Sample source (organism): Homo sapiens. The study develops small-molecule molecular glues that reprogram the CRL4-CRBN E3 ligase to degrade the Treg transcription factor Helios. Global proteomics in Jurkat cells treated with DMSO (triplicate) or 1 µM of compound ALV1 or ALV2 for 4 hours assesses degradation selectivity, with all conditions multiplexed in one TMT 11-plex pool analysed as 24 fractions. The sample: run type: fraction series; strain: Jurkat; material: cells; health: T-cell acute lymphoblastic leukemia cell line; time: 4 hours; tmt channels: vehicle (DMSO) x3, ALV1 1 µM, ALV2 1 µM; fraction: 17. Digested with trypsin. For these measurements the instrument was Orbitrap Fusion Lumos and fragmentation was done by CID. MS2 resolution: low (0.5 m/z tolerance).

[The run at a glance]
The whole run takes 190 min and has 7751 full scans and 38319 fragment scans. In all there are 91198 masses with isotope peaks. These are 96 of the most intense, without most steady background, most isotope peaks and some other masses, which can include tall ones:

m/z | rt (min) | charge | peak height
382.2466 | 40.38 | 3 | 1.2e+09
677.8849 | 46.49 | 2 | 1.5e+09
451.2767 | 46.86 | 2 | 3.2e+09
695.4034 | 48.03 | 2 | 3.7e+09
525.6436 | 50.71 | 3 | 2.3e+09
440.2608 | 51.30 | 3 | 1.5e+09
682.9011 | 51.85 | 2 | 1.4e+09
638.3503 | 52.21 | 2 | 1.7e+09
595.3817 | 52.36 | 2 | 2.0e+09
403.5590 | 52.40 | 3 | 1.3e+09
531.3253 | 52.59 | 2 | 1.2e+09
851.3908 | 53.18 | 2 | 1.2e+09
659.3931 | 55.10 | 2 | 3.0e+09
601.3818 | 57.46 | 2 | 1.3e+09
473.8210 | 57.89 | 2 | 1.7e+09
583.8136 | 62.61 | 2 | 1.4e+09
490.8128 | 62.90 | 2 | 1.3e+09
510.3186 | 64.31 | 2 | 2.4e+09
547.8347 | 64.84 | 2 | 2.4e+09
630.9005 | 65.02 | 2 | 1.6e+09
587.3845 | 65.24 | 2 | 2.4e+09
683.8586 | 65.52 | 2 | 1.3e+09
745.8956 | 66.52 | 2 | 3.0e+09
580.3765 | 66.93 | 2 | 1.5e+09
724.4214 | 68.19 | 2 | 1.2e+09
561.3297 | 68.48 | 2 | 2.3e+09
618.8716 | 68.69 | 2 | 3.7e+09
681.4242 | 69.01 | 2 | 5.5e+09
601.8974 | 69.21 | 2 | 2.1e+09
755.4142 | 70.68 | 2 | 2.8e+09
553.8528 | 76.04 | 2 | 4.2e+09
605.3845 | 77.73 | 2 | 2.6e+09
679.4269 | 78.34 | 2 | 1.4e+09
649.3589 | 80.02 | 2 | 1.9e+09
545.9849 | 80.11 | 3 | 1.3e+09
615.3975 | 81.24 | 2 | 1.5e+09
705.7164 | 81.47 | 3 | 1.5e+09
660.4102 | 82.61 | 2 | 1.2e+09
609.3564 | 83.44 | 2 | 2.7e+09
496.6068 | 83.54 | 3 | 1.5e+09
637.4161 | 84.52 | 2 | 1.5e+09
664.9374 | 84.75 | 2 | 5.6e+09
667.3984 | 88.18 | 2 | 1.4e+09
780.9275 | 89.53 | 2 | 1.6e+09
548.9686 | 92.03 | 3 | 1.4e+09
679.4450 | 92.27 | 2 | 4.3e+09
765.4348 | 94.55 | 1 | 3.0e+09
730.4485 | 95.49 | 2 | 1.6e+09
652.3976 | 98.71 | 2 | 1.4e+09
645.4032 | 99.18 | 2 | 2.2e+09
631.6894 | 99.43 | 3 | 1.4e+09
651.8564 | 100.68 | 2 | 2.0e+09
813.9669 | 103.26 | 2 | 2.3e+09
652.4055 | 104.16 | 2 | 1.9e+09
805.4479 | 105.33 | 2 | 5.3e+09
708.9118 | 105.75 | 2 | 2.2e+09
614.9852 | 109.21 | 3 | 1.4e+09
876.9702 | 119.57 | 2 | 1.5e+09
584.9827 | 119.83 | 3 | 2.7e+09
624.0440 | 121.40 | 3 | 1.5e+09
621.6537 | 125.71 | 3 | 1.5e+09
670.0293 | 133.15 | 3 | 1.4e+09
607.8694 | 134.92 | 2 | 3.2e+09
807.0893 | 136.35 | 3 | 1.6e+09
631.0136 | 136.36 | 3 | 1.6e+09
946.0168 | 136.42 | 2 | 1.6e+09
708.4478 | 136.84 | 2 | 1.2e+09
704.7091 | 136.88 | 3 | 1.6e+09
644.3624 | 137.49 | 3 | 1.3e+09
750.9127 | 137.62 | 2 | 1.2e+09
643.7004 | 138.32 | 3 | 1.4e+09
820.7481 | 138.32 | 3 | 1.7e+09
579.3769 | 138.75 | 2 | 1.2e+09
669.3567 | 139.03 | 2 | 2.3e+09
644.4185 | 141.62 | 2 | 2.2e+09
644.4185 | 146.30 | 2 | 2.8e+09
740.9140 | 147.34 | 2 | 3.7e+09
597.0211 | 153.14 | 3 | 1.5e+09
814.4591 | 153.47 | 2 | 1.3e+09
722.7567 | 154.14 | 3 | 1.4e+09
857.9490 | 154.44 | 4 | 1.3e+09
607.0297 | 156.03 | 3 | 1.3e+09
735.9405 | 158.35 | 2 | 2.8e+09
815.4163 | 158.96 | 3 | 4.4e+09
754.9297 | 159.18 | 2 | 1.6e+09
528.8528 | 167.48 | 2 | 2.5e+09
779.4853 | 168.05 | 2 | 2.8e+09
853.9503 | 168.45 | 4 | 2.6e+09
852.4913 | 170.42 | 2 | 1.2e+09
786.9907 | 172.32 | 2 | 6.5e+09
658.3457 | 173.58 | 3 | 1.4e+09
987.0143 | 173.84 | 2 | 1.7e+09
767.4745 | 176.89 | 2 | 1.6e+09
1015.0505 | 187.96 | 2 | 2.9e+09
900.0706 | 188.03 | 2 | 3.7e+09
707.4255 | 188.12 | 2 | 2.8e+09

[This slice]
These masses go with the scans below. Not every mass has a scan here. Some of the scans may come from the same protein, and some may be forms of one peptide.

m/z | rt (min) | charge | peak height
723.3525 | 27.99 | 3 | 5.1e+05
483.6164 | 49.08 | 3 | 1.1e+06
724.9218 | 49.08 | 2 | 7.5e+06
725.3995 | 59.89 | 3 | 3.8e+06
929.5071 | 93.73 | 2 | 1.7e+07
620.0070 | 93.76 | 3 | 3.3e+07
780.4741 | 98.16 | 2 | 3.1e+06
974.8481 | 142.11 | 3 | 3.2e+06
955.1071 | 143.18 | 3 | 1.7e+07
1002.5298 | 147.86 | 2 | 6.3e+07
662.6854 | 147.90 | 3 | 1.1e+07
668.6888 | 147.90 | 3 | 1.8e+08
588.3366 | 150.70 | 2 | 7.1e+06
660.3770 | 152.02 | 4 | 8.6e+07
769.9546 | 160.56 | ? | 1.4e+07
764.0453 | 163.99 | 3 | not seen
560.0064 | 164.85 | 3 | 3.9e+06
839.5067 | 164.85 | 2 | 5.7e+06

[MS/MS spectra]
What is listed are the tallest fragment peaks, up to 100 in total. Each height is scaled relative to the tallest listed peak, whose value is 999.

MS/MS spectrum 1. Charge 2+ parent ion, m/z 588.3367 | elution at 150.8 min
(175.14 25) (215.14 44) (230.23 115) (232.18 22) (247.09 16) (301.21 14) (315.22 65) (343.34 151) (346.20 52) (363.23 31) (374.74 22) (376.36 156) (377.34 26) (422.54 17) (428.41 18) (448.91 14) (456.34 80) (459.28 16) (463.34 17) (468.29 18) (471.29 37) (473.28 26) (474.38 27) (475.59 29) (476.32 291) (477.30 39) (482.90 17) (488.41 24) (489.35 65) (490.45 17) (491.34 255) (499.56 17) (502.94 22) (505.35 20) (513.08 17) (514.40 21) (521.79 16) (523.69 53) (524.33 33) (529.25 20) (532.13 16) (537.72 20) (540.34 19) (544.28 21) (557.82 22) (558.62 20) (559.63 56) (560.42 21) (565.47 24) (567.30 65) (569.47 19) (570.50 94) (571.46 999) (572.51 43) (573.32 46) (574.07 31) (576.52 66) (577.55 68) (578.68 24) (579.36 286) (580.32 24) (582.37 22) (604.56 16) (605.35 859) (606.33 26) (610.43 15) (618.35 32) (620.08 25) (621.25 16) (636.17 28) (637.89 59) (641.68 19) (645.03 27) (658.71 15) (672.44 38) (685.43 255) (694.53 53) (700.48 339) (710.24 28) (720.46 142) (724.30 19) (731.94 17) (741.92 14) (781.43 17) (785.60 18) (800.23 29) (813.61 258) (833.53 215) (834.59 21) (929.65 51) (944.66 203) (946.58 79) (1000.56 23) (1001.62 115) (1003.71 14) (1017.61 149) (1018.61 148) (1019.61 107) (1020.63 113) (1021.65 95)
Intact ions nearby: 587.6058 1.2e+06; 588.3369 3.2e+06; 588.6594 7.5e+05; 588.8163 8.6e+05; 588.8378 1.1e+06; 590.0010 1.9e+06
Putative peptide: (tmt)-LLDELMGR (99%)
Protein: Luc7-like protein 3 (LUC7L3, O95232)
Peaks accounted for:
y(1) 175.14
y(2)-NH3 215.14
y(2) 232.18
b(1) 343.34
y(3)-NH3 346.20
y(3) 363.23
b(2) 456.34
y(4) 476.32
y(4) iso1 477.30
b(3) 571.46
b(3) iso1 572.51
precursor-H2O(2+) 579.36
y(5) 605.35
y(5) iso1 606.33
a(4) 672.44
b(4) 700.48
y(6) 720.46
b(5) 813.61
y(7) 833.53
y(7) iso1 834.59
b(6) 944.66
b(7) 1001.62

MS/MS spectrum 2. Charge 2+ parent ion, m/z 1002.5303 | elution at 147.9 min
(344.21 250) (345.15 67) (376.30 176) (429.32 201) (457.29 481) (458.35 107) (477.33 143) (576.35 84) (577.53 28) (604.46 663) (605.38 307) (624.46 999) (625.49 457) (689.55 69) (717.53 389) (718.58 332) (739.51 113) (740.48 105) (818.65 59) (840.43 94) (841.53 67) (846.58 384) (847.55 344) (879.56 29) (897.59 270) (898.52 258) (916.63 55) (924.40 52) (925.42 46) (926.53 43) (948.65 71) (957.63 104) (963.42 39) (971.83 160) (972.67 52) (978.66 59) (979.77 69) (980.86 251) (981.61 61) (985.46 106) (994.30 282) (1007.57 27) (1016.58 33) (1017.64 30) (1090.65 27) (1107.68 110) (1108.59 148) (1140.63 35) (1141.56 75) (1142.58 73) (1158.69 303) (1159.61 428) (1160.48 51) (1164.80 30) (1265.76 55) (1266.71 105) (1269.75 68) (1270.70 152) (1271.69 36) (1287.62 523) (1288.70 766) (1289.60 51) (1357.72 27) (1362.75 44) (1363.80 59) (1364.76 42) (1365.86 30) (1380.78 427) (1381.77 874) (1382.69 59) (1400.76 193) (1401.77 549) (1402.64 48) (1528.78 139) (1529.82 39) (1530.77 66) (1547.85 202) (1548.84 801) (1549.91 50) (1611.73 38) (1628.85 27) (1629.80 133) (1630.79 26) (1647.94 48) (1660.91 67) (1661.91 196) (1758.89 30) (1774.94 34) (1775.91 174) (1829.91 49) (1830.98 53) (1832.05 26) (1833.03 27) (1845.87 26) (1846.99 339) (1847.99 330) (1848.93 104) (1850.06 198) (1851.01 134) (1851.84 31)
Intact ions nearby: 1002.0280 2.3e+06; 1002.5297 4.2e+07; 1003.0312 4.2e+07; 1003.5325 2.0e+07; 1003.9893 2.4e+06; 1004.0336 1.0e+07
Putative peptide: (tmt)-NIFIEC(cam)TGTDFTK(tmt) (99%)
Protein: Phenylalanine--tRNA ligase beta subunit (FARSB, Q9NSD9)
Peaks accounted for:
b(1) 344.21
y(1) 376.30
a(2) 429.32
b(2) 457.29
b(2) iso1 458.35
y(2) 477.33
a(3) 576.35
b(3) 604.46
b(3) iso1 605.38
y(3) 624.46
y(3) iso1 625.49
a(4) 689.55
b(4) 717.53
y(4) 739.51
a(5) 818.65
y(5) 840.43
b(5) 846.58
y(6)-H2O 879.56
y(6) 897.59
a(6) 978.66
y(7)-NH3 981.61
b(7)-NH3 1090.65
b(7) 1107.68
y(8)-H2O 1140.63
y(8)-NH3 1141.56
y(8) 1158.69
b(8) 1164.80
b(9) 1265.76
y(9)-H2O 1269.75
y(9)-NH3 1270.70
y(9)-NH3 iso1 1271.69
y(9) 1287.62
b(10)-H2O 1362.75
b(10)-NH3 1363.80
b(10)-NH3 iso1 1364.76
b(10) 1380.78
y(10) 1400.76
y(11)-NH3 1530.77
y(11) 1547.85
b(12)-NH3 1611.73
b(12) 1628.85
y(12) 1660.91

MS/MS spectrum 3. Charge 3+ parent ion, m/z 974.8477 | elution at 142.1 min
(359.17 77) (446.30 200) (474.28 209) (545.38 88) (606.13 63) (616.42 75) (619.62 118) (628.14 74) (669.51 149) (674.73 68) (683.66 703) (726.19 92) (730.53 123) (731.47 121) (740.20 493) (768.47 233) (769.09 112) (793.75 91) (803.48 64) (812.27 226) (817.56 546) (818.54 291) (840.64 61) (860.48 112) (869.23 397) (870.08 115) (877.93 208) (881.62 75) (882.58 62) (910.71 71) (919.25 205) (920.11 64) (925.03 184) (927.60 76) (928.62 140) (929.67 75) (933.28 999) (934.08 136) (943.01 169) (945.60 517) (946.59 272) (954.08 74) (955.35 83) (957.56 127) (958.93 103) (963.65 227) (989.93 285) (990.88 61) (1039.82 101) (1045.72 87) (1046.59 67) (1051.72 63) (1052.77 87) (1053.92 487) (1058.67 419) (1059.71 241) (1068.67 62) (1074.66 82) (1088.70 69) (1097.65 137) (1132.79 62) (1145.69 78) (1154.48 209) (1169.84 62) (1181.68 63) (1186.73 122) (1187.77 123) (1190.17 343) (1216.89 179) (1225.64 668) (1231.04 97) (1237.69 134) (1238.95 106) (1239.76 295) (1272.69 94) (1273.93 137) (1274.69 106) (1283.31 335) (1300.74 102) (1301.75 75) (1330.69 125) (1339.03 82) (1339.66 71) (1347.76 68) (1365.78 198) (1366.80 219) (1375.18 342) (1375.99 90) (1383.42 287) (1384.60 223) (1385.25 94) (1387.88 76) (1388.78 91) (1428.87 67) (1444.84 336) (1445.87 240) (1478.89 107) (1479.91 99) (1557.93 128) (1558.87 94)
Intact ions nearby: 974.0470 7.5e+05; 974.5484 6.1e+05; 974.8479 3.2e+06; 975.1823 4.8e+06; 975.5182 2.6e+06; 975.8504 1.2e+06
Putative peptide: (tmt)-EDRPISFYQLGSNQLQSNAVSLAR (99%)
Protein: Arf-GAP with SH3 domain, ANK repeat and PH domain-containing protein 2 (ASAP2, O43150)
Peaks accounted for:
y(4) 446.30
b(2) 474.28
y(5) 545.38
y(6) 616.42
b(8)(2+) 619.62
b(9)(2+) 683.66
y(7) 730.53
b(10)(2+) 740.20
b(11)(2+) 768.47
b(12)(2+) 812.27
y(8) 817.56
y(8) iso1 818.54
b(5) 840.64
b(13)(2+) 869.23
y(17)(2+) 925.03
y(9)-NH3 928.62
y(9)-NH3 iso1 929.67
b(14)(2+) 933.28
y(9) 945.60
y(9) iso1 946.59
b(15)(2+) or y(18)-H2O(2+) 989.93
b(16)(2+) 1053.92
y(10) 1058.67
y(10) iso1 1059.71
b(7) 1074.66
b(18)(2+) 1154.48
y(11)-NH3 1169.84
y(11) 1186.73
y(22)(2+) 1225.64
b(8) 1237.69
b(21)-H2O(2+) or y(23)-H2O(2+) 1273.93
y(12) 1300.74
y(12) iso1 1301.75
b(9)-H2O 1347.76
b(9) 1365.78
b(23)(2+) 1375.18
y(13) 1387.88
y(14) 1444.84
y(14) iso1 1445.87
b(10) 1478.89
b(10) iso1 1479.91
y(15) 1557.93
y(15) iso1 1558.87

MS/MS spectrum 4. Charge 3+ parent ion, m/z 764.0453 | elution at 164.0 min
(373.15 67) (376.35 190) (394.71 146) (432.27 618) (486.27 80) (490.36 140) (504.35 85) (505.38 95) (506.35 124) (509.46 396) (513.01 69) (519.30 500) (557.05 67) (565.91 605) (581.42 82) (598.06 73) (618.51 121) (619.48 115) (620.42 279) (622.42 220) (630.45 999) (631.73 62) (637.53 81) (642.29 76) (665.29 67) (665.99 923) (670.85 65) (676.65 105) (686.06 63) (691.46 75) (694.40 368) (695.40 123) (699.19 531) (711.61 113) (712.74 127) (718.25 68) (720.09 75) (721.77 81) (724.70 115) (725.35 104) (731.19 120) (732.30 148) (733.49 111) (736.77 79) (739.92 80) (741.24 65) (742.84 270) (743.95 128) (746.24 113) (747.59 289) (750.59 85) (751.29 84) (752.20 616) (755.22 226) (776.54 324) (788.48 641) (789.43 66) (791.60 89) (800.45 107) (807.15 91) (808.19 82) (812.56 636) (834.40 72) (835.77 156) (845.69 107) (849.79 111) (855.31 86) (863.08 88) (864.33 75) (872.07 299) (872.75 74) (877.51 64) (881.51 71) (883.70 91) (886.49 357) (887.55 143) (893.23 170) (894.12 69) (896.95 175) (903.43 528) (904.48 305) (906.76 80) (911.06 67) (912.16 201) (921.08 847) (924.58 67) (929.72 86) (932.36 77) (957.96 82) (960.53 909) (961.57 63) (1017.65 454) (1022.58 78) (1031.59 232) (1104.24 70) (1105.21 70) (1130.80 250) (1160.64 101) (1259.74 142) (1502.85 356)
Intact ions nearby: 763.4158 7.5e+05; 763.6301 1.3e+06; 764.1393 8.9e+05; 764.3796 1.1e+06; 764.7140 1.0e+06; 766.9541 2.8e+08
Putative peptide: (tmt)-FDSPDLLLEAGDPATSPC(cam)R (99%)
Protein: F-box/WD repeat-containing protein 5 (FBXW5, Q969U6)
Peaks accounted for:
y(3) 432.27
y(4) 519.30
y(5) 620.42
b(9)(2+) 630.45
y(12)(2+) 637.53
b(10)(2+) 665.99
y(6) 691.46
y(14)(2+) 750.59
b(12)(2+) 752.20
y(7) 788.48
y(7) iso1 789.43
b(13)-H2O(2+) or b(5) 791.60
b(13)(2+) 800.45
b(15)-H2O(2+) 877.51
b(15)(2+) or y(8)-NH3 886.49
y(8) 903.43
b(16)-H2O(2+) 921.08
y(9) 960.53
y(9) iso1 961.57
b(7) 1017.65
y(10) 1031.59
b(8) 1130.80
y(11) 1160.64
b(9) 1259.74
b(12) 1502.85

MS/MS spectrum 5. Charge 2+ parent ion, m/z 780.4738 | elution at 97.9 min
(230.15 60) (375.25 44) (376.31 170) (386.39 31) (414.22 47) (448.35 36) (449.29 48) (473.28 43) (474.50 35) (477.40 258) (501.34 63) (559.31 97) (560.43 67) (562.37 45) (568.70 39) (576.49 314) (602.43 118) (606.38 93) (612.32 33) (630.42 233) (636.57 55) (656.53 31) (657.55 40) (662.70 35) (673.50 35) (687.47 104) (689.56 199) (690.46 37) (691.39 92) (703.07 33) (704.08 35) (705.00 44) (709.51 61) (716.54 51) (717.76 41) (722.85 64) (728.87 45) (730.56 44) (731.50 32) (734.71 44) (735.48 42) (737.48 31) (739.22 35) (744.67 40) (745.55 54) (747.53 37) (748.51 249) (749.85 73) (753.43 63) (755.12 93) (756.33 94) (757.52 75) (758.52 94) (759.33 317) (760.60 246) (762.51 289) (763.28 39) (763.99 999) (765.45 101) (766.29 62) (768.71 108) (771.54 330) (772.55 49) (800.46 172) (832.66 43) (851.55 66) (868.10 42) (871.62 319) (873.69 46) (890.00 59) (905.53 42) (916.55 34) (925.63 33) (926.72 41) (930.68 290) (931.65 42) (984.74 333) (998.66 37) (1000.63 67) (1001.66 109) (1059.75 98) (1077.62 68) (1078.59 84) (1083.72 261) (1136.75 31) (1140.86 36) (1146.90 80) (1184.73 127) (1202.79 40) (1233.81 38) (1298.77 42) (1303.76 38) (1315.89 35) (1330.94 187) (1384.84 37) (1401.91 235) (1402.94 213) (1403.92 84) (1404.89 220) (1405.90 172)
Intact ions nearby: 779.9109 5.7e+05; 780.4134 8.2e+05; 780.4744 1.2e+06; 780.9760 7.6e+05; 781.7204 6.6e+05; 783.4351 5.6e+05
Putative peptide: (tmt)-PSSEGLAIVTK(tmt) (99%)
Protein: RNA-binding protein RO60 (RO60, P10155)
Peaks accounted for:
y(1) 376.31
a(2) 386.39
a(3) 473.28
y(2) 477.40
b(3) 501.34
y(3) 576.49
a(4) 602.43
b(4)-H2O 612.32
b(4) 630.42
b(5) 687.47
y(4) 689.56
y(4) iso1 690.46
y(5) 760.60
precursor-H2O(2+) 771.54
b(6) 800.46
b(7) 871.62
y(6) 873.69
y(7) 930.68
y(7) iso1 931.65
b(8) 984.74
y(8) 1059.75
b(9) 1083.72
y(9) 1146.90
b(10) 1184.73
y(10) 1233.81

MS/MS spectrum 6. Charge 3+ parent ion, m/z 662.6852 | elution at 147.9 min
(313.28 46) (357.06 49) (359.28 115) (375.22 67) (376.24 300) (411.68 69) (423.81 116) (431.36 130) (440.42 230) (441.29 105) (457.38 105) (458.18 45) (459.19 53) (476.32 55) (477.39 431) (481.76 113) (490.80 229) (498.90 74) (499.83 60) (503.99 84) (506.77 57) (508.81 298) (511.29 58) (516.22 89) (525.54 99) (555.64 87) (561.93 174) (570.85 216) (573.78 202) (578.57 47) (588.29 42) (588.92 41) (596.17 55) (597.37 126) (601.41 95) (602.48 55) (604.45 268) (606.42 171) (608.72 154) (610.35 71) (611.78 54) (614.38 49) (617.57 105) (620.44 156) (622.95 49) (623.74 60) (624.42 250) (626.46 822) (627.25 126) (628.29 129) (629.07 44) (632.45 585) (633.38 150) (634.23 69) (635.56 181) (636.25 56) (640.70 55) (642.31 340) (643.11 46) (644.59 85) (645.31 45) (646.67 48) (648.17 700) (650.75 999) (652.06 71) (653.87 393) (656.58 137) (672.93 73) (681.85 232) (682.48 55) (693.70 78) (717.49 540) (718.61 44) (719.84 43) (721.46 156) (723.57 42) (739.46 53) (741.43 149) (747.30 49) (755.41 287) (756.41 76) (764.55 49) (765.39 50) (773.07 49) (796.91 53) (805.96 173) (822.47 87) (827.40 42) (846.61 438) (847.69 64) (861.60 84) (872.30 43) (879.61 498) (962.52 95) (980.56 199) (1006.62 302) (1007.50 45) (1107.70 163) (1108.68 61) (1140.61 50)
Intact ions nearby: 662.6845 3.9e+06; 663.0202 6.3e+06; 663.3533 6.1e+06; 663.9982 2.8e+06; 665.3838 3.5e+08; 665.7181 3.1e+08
Compared with scan 2, the neutral mass is about 18.01 Da lighter. The peaks in common include that scan's b(2), b(3), b(4), b(5), b(7), y(1), y(2) and y(3). Shifted by that mass: that scan's y(4) to 721.46, y(5) to 822.47, y(6) to 879.61, y(8) to 1140.61.
Putative peptide: (tmt)-NIFIEC(cam)TGTD(-h2o)FTK(tmt) (75%) / (tmt)-NIFIEC(cam)TGT(-h2o)DFTK(tmt) (15%)
Protein: Phenylalanine--tRNA ligase beta subunit (FARSB, Q9NSD9)
Peaks accounted for, assuming the first:
y(1)-NH3 or b(4)(2+) 359.28
y(1) 376.24
y(6)(2+) or b(2)-NH3 440.42
b(2) 457.38
y(2) 477.39
y(7)(2+) 490.80
b(6)(2+) 503.99
y(8)(2+) 570.85
b(3) 604.45
y(3)-H2O 606.42
y(3) 624.42
y(9)-H2O(2+) 626.46
y(9)(2+) 635.56
b(10)(2+) 681.85
b(4) 717.49
b(4) iso1 718.61
y(4) 721.46
b(11)(2+) 755.41
b(12)(2+) 805.96
y(5) 822.47
b(5) 846.61
b(5) iso1 847.69
y(6) 879.61
y(7) 980.56
b(6) 1006.62
b(6) iso1 1007.50
b(7) 1107.70
b(7) iso1 1108.68
y(8) 1140.61

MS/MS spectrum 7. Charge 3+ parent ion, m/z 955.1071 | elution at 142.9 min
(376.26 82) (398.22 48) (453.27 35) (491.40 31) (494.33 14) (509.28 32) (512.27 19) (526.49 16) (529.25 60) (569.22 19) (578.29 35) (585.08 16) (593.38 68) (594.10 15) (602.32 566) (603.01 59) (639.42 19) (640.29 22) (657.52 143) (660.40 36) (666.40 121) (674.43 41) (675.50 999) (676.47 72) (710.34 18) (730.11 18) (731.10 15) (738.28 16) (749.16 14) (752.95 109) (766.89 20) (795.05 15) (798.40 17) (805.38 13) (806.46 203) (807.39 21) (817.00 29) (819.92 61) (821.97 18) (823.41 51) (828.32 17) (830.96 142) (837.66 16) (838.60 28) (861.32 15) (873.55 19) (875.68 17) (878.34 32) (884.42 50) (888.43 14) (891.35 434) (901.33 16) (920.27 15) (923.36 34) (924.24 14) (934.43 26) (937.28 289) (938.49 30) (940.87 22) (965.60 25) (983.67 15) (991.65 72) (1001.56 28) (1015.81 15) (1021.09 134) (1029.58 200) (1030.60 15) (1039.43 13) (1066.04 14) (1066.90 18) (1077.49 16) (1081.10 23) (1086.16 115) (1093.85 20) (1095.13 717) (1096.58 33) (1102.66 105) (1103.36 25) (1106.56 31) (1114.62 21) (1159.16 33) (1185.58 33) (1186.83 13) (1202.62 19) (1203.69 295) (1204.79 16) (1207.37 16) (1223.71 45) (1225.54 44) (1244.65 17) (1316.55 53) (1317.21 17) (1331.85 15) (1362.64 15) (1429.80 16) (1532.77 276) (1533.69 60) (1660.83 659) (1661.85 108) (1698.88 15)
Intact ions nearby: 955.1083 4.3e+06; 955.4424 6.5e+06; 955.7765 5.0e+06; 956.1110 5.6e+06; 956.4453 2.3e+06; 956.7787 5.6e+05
Putative peptide: no peptide assigned

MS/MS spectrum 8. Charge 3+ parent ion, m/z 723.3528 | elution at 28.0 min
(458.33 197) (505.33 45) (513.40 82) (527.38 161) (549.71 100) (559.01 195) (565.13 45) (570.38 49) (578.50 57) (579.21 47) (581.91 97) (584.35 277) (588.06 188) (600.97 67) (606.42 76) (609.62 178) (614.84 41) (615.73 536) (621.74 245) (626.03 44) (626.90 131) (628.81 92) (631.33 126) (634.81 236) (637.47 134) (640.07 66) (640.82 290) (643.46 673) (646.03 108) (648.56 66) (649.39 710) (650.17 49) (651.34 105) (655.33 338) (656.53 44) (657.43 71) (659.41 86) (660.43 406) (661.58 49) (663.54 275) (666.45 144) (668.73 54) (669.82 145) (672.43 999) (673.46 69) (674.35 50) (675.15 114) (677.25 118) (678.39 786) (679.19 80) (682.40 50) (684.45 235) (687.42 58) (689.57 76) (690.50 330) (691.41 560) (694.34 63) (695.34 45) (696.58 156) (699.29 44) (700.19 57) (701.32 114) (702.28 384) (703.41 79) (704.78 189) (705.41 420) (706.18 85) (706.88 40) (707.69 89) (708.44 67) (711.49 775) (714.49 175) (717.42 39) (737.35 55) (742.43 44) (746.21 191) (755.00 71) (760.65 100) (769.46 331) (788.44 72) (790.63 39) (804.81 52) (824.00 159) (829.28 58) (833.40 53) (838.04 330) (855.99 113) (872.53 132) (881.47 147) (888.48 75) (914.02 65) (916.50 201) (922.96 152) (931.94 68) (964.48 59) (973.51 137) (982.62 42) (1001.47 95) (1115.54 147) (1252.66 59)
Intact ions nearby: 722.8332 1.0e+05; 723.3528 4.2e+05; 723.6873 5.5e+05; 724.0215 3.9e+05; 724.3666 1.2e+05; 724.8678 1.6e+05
Putative peptide: (tmt)-LDSDQQHNLQEHSTTSV (99%)
Protein: Lysine-specific demethylase 9 (RSBN1, Q5VWQ0)
Peaks accounted for:
b(2) 458.33
b(3)-H2O or b(7)(2+) 527.38
b(8)(2+) 584.35
y(16)(3+) 609.62
y(11)(2+) 626.90
y(6) 631.33
b(9)(2+) 640.82
b(15)(3+) 655.33
b(4) 660.43
b(4) iso1 661.58
b(10)(2+) 704.78
y(7)-H2O 742.43
y(13)(2+) 755.00
b(11)(2+) 769.46
b(5) 788.44
b(12)(2+) 838.04
y(15)(2+) 855.99
b(13)-H2O(2+) 872.53
b(13)(2+) 881.47
y(8) 888.48
b(6) 916.50
b(14)(2+) 931.94
b(15)-H2O(2+) 973.51
b(15)(2+) 982.62
y(9) 1001.47
y(10) 1115.54
y(11) 1252.66

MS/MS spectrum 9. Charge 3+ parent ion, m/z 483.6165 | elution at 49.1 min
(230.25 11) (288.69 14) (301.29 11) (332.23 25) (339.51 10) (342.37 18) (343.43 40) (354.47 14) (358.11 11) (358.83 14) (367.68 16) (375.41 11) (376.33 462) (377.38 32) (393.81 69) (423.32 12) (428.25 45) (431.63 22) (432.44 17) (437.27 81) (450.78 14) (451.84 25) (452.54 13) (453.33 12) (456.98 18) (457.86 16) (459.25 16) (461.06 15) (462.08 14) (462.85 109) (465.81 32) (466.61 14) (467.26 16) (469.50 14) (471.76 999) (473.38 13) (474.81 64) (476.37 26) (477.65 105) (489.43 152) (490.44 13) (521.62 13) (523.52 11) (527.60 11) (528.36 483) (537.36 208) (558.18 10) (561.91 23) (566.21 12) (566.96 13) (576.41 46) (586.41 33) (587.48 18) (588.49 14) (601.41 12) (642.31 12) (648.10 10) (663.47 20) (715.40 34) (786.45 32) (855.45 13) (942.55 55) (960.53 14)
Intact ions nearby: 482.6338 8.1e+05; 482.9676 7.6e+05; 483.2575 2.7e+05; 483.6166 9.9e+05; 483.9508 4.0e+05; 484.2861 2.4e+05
Putative peptide: (tmt)-QDIEASSLK(tmt) (99%)
Protein: Zinc finger-containing ubiquitin peptidase 1 (ZUP1, Q96AP4)
Peaks accounted for:
y(4)(2+) 332.23
y(1) 376.33
y(1) iso1 377.38
b(5)(2+) 393.81
b(6)-H2O(2+) 428.25
b(6)(2+) 437.27
b(7)-H2O(2+) 471.76
precursor-H2O(3+) 477.65
y(2) 489.43
y(2) iso1 490.44
b(8)-H2O(2+) 528.36
b(8)(2+) or y(8)-H2O(2+) 537.36
y(3) 576.41
b(3) 586.41
y(4) 663.47
b(4) 715.40
b(5) 786.45
b(7)-H2O 942.55

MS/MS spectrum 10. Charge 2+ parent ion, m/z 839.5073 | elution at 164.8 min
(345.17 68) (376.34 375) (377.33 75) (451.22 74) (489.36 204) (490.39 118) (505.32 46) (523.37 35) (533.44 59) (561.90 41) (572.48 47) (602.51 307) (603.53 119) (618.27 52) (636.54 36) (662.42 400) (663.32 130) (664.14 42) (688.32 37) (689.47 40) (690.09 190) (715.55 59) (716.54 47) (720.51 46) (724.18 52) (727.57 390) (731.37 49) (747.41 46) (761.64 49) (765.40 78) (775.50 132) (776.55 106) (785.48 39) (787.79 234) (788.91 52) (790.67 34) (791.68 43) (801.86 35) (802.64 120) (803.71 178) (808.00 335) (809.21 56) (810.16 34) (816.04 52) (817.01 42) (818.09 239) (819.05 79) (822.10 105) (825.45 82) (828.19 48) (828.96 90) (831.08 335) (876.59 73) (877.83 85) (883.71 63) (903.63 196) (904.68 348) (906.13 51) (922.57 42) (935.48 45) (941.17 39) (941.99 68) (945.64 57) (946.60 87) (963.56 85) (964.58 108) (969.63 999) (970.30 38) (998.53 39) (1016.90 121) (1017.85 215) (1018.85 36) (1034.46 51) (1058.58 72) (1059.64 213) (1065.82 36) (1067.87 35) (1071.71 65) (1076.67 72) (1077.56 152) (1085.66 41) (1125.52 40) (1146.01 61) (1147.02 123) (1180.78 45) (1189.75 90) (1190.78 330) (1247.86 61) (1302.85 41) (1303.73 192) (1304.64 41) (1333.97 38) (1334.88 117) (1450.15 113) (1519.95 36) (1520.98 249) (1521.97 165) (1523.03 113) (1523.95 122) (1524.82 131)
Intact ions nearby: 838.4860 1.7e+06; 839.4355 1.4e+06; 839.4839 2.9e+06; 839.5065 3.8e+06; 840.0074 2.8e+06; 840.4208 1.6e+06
Putative peptide: (tmt)-DSTEITSILLK(tmt) (99%)
Protein: E3 ubiquitin-protein ligase HACE1 (HACE1, Q8IYU2)
Peaks accounted for:
b(1) 345.17
y(1) 376.34
y(1) iso1 377.33
y(2) 489.36
a(3) 505.32
b(3) 533.44
y(3) 602.51
y(3) iso1 603.53
b(4) 662.42
b(4) iso1 663.32
y(4) 715.55
b(5) 775.50
y(5) 802.64
b(6) 876.59
y(6) 903.63
b(7) 963.56
y(7) 1016.90
b(8)-H2O 1058.58
b(8) 1076.67
b(9) 1189.75
b(10) 1302.85
y(10) 1333.97

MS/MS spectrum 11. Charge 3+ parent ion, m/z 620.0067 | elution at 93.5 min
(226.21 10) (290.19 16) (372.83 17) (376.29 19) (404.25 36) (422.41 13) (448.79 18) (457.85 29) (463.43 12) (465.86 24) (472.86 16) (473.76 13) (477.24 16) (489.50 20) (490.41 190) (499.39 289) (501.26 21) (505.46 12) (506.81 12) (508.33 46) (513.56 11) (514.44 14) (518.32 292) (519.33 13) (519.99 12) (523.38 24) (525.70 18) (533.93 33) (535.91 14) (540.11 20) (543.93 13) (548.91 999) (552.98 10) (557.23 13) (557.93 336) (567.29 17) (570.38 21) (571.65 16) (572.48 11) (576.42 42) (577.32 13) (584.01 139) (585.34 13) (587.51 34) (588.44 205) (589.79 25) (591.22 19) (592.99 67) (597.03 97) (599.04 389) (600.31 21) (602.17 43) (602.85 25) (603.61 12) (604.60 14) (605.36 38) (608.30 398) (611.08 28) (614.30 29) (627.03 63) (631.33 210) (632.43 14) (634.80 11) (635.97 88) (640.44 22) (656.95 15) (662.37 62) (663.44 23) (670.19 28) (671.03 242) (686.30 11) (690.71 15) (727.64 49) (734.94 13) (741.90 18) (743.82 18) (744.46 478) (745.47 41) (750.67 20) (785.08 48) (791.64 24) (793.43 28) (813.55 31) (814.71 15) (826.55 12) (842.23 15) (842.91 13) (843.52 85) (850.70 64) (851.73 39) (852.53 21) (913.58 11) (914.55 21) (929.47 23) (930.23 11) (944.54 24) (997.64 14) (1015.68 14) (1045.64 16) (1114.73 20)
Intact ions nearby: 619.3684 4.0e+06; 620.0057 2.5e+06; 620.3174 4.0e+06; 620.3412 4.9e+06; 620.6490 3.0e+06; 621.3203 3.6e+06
Putative peptide: (tmt)-C(cam)VVPQTTVILNNDR (99%)
Protein: Protein BANP (BANP, Q8N9N5)
Peaks accounted for:
y(3) 404.25
b(7)-H2O(2+) 499.39
y(4)-NH3 501.26
b(7)(2+) 508.33
y(4) 518.32
y(4) iso1 519.33
y(9)(2+) 523.38
b(8)-H2O(2+) 548.91
b(8)(2+) 557.93
b(3)-H2O 570.38
y(10)(2+) 587.51
b(3) 588.44
b(9)-H2O(2+) 605.36
y(5) 631.33
y(5) iso1 632.43
y(11)(2+) 635.97
b(10)(2+) 671.03
y(6) 744.46
y(6) iso1 745.47
b(12)(2+) 785.08
b(5) 813.55
b(5) iso1 814.71
y(7) 843.52
b(6) 914.55
y(8) 944.54
b(8) 1114.73

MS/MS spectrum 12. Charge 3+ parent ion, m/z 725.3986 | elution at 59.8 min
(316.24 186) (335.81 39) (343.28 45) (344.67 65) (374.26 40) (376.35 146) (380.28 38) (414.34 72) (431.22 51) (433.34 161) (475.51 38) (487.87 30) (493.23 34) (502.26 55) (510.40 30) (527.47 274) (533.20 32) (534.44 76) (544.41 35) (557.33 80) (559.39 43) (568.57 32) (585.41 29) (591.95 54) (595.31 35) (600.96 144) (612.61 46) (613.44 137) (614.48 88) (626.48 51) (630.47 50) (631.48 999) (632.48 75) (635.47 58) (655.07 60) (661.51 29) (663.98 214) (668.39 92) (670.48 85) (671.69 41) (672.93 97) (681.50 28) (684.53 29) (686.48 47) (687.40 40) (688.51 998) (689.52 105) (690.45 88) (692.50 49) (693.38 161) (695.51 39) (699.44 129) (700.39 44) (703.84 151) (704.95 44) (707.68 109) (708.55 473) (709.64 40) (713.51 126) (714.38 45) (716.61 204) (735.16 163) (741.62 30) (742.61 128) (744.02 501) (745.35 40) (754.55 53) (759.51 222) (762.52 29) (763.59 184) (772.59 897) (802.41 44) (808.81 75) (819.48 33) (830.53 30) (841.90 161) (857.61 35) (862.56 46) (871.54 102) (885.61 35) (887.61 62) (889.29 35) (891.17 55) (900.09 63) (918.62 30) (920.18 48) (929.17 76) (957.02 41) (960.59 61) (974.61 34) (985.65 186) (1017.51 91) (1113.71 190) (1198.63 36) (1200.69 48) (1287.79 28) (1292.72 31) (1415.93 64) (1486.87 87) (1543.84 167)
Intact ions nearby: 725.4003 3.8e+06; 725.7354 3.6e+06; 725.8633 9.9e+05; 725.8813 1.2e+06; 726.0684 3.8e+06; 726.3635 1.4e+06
Putative peptide: (tmt)-LALSQN(deam)QQSSGAAGPTGK(tmt) (75%) / (tmt)-LALSQNQ(deam)QSSGAAGPTGK(tmt) (15%) / (tmt)-LALSQ(deam)NQQSSGAAGPTGK(tmt) (10%)
Protein: Luc7-like protein 3 (LUC7L3, O95232)
Peaks accounted for, assuming the first:
y(4)(2+) 316.24
b(1) 343.28
y(1) 376.35
y(6)(2+) 380.28
b(2) 414.34
y(2) 433.34
y(9)(2+) 487.87
b(3) 527.47
y(3) 534.44
b(9)(2+) 600.96
y(4)-H2O 613.44
y(4) 631.48
y(4) iso1 632.48
b(11)-H2O(2+) 663.98
y(5)-H2O 670.48
b(11)(2+) 672.93
y(5) 688.51
y(5) iso1 689.52
b(12)-H2O(2+) 699.44
b(12)(2+) 708.55
b(13)-H2O(2+) 735.16
y(6)-H2O 741.62
b(5) 742.61
b(13)(2+) 744.02
y(6) 759.51
b(14)-H2O(2+) 763.59
b(14)(2+) 772.59
y(7) 830.53
b(6) 857.61
b(16)(2+) 871.54
y(8) 887.61
b(17)(2+) 900.09
y(9) 974.61
b(7) 985.65
b(8) 1113.71
b(9) 1200.69
b(10) 1287.79
b(12) 1415.93
b(13) 1486.87
b(14) 1543.84

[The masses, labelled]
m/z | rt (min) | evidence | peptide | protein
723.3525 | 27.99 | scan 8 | (tmt)-LDSDQQHNLQEHSTTSV | RSBN1
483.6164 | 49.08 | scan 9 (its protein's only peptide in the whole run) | (tmt)-QDIEASSLK(tmt) | ZUP1 (rests on one peptide)
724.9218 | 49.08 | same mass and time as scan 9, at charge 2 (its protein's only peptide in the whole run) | (tmt)-QDIEASSLK(tmt) | ZUP1 (rests on one peptide)
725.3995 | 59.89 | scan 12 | (tmt)-LALSQN(deam)QQSSGAAGPTGK(tmt) (site uncertain) | LUC7L3
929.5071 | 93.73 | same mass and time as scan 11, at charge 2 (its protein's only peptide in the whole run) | (tmt)-C(cam)VVPQTTVILNNDR | BANP (rests on one peptide)
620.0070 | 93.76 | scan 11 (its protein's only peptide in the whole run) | (tmt)-C(cam)VVPQTTVILNNDR | BANP (rests on one peptide)
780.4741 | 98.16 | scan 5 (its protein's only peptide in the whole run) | (tmt)-PSSEGLAIVTK(tmt) | RO60 (rests on one peptide)
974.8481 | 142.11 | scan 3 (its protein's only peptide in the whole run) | (tmt)-EDRPISFYQLGSNQLQSNAVSLAR | ASAP2 (rests on one peptide)
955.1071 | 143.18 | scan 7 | unlabelled | -
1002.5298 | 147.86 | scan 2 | (tmt)-NIFIEC(cam)TGTDFTK(tmt) | FARSB
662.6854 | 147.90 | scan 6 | (tmt)-NIFIEC(cam)TGTD(-h2o)FTK(tmt) (site uncertain) | FARSB
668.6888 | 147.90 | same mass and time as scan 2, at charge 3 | (tmt)-NIFIEC(cam)TGTDFTK(tmt) | FARSB
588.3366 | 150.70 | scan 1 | (tmt)-LLDELMGR | LUC7L3
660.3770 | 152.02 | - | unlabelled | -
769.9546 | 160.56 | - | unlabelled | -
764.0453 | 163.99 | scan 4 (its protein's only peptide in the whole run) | (tmt)-FDSPDLLLEAGDPATSPC(cam)R | FBXW5 (rests on one peptide)
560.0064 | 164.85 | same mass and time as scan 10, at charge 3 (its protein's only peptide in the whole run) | (tmt)-DSTEITSILLK(tmt) | HACE1 (rests on one peptide)
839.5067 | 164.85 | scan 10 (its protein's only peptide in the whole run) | (tmt)-DSTEITSILLK(tmt) | HACE1 (rests on one peptide)

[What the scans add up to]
- Scans 1 and 12: 2 peptides of Luc7-like protein 3 (LUC7L3, O95232). These scans cover residues 7-14 and 107-124 of its 432 residues.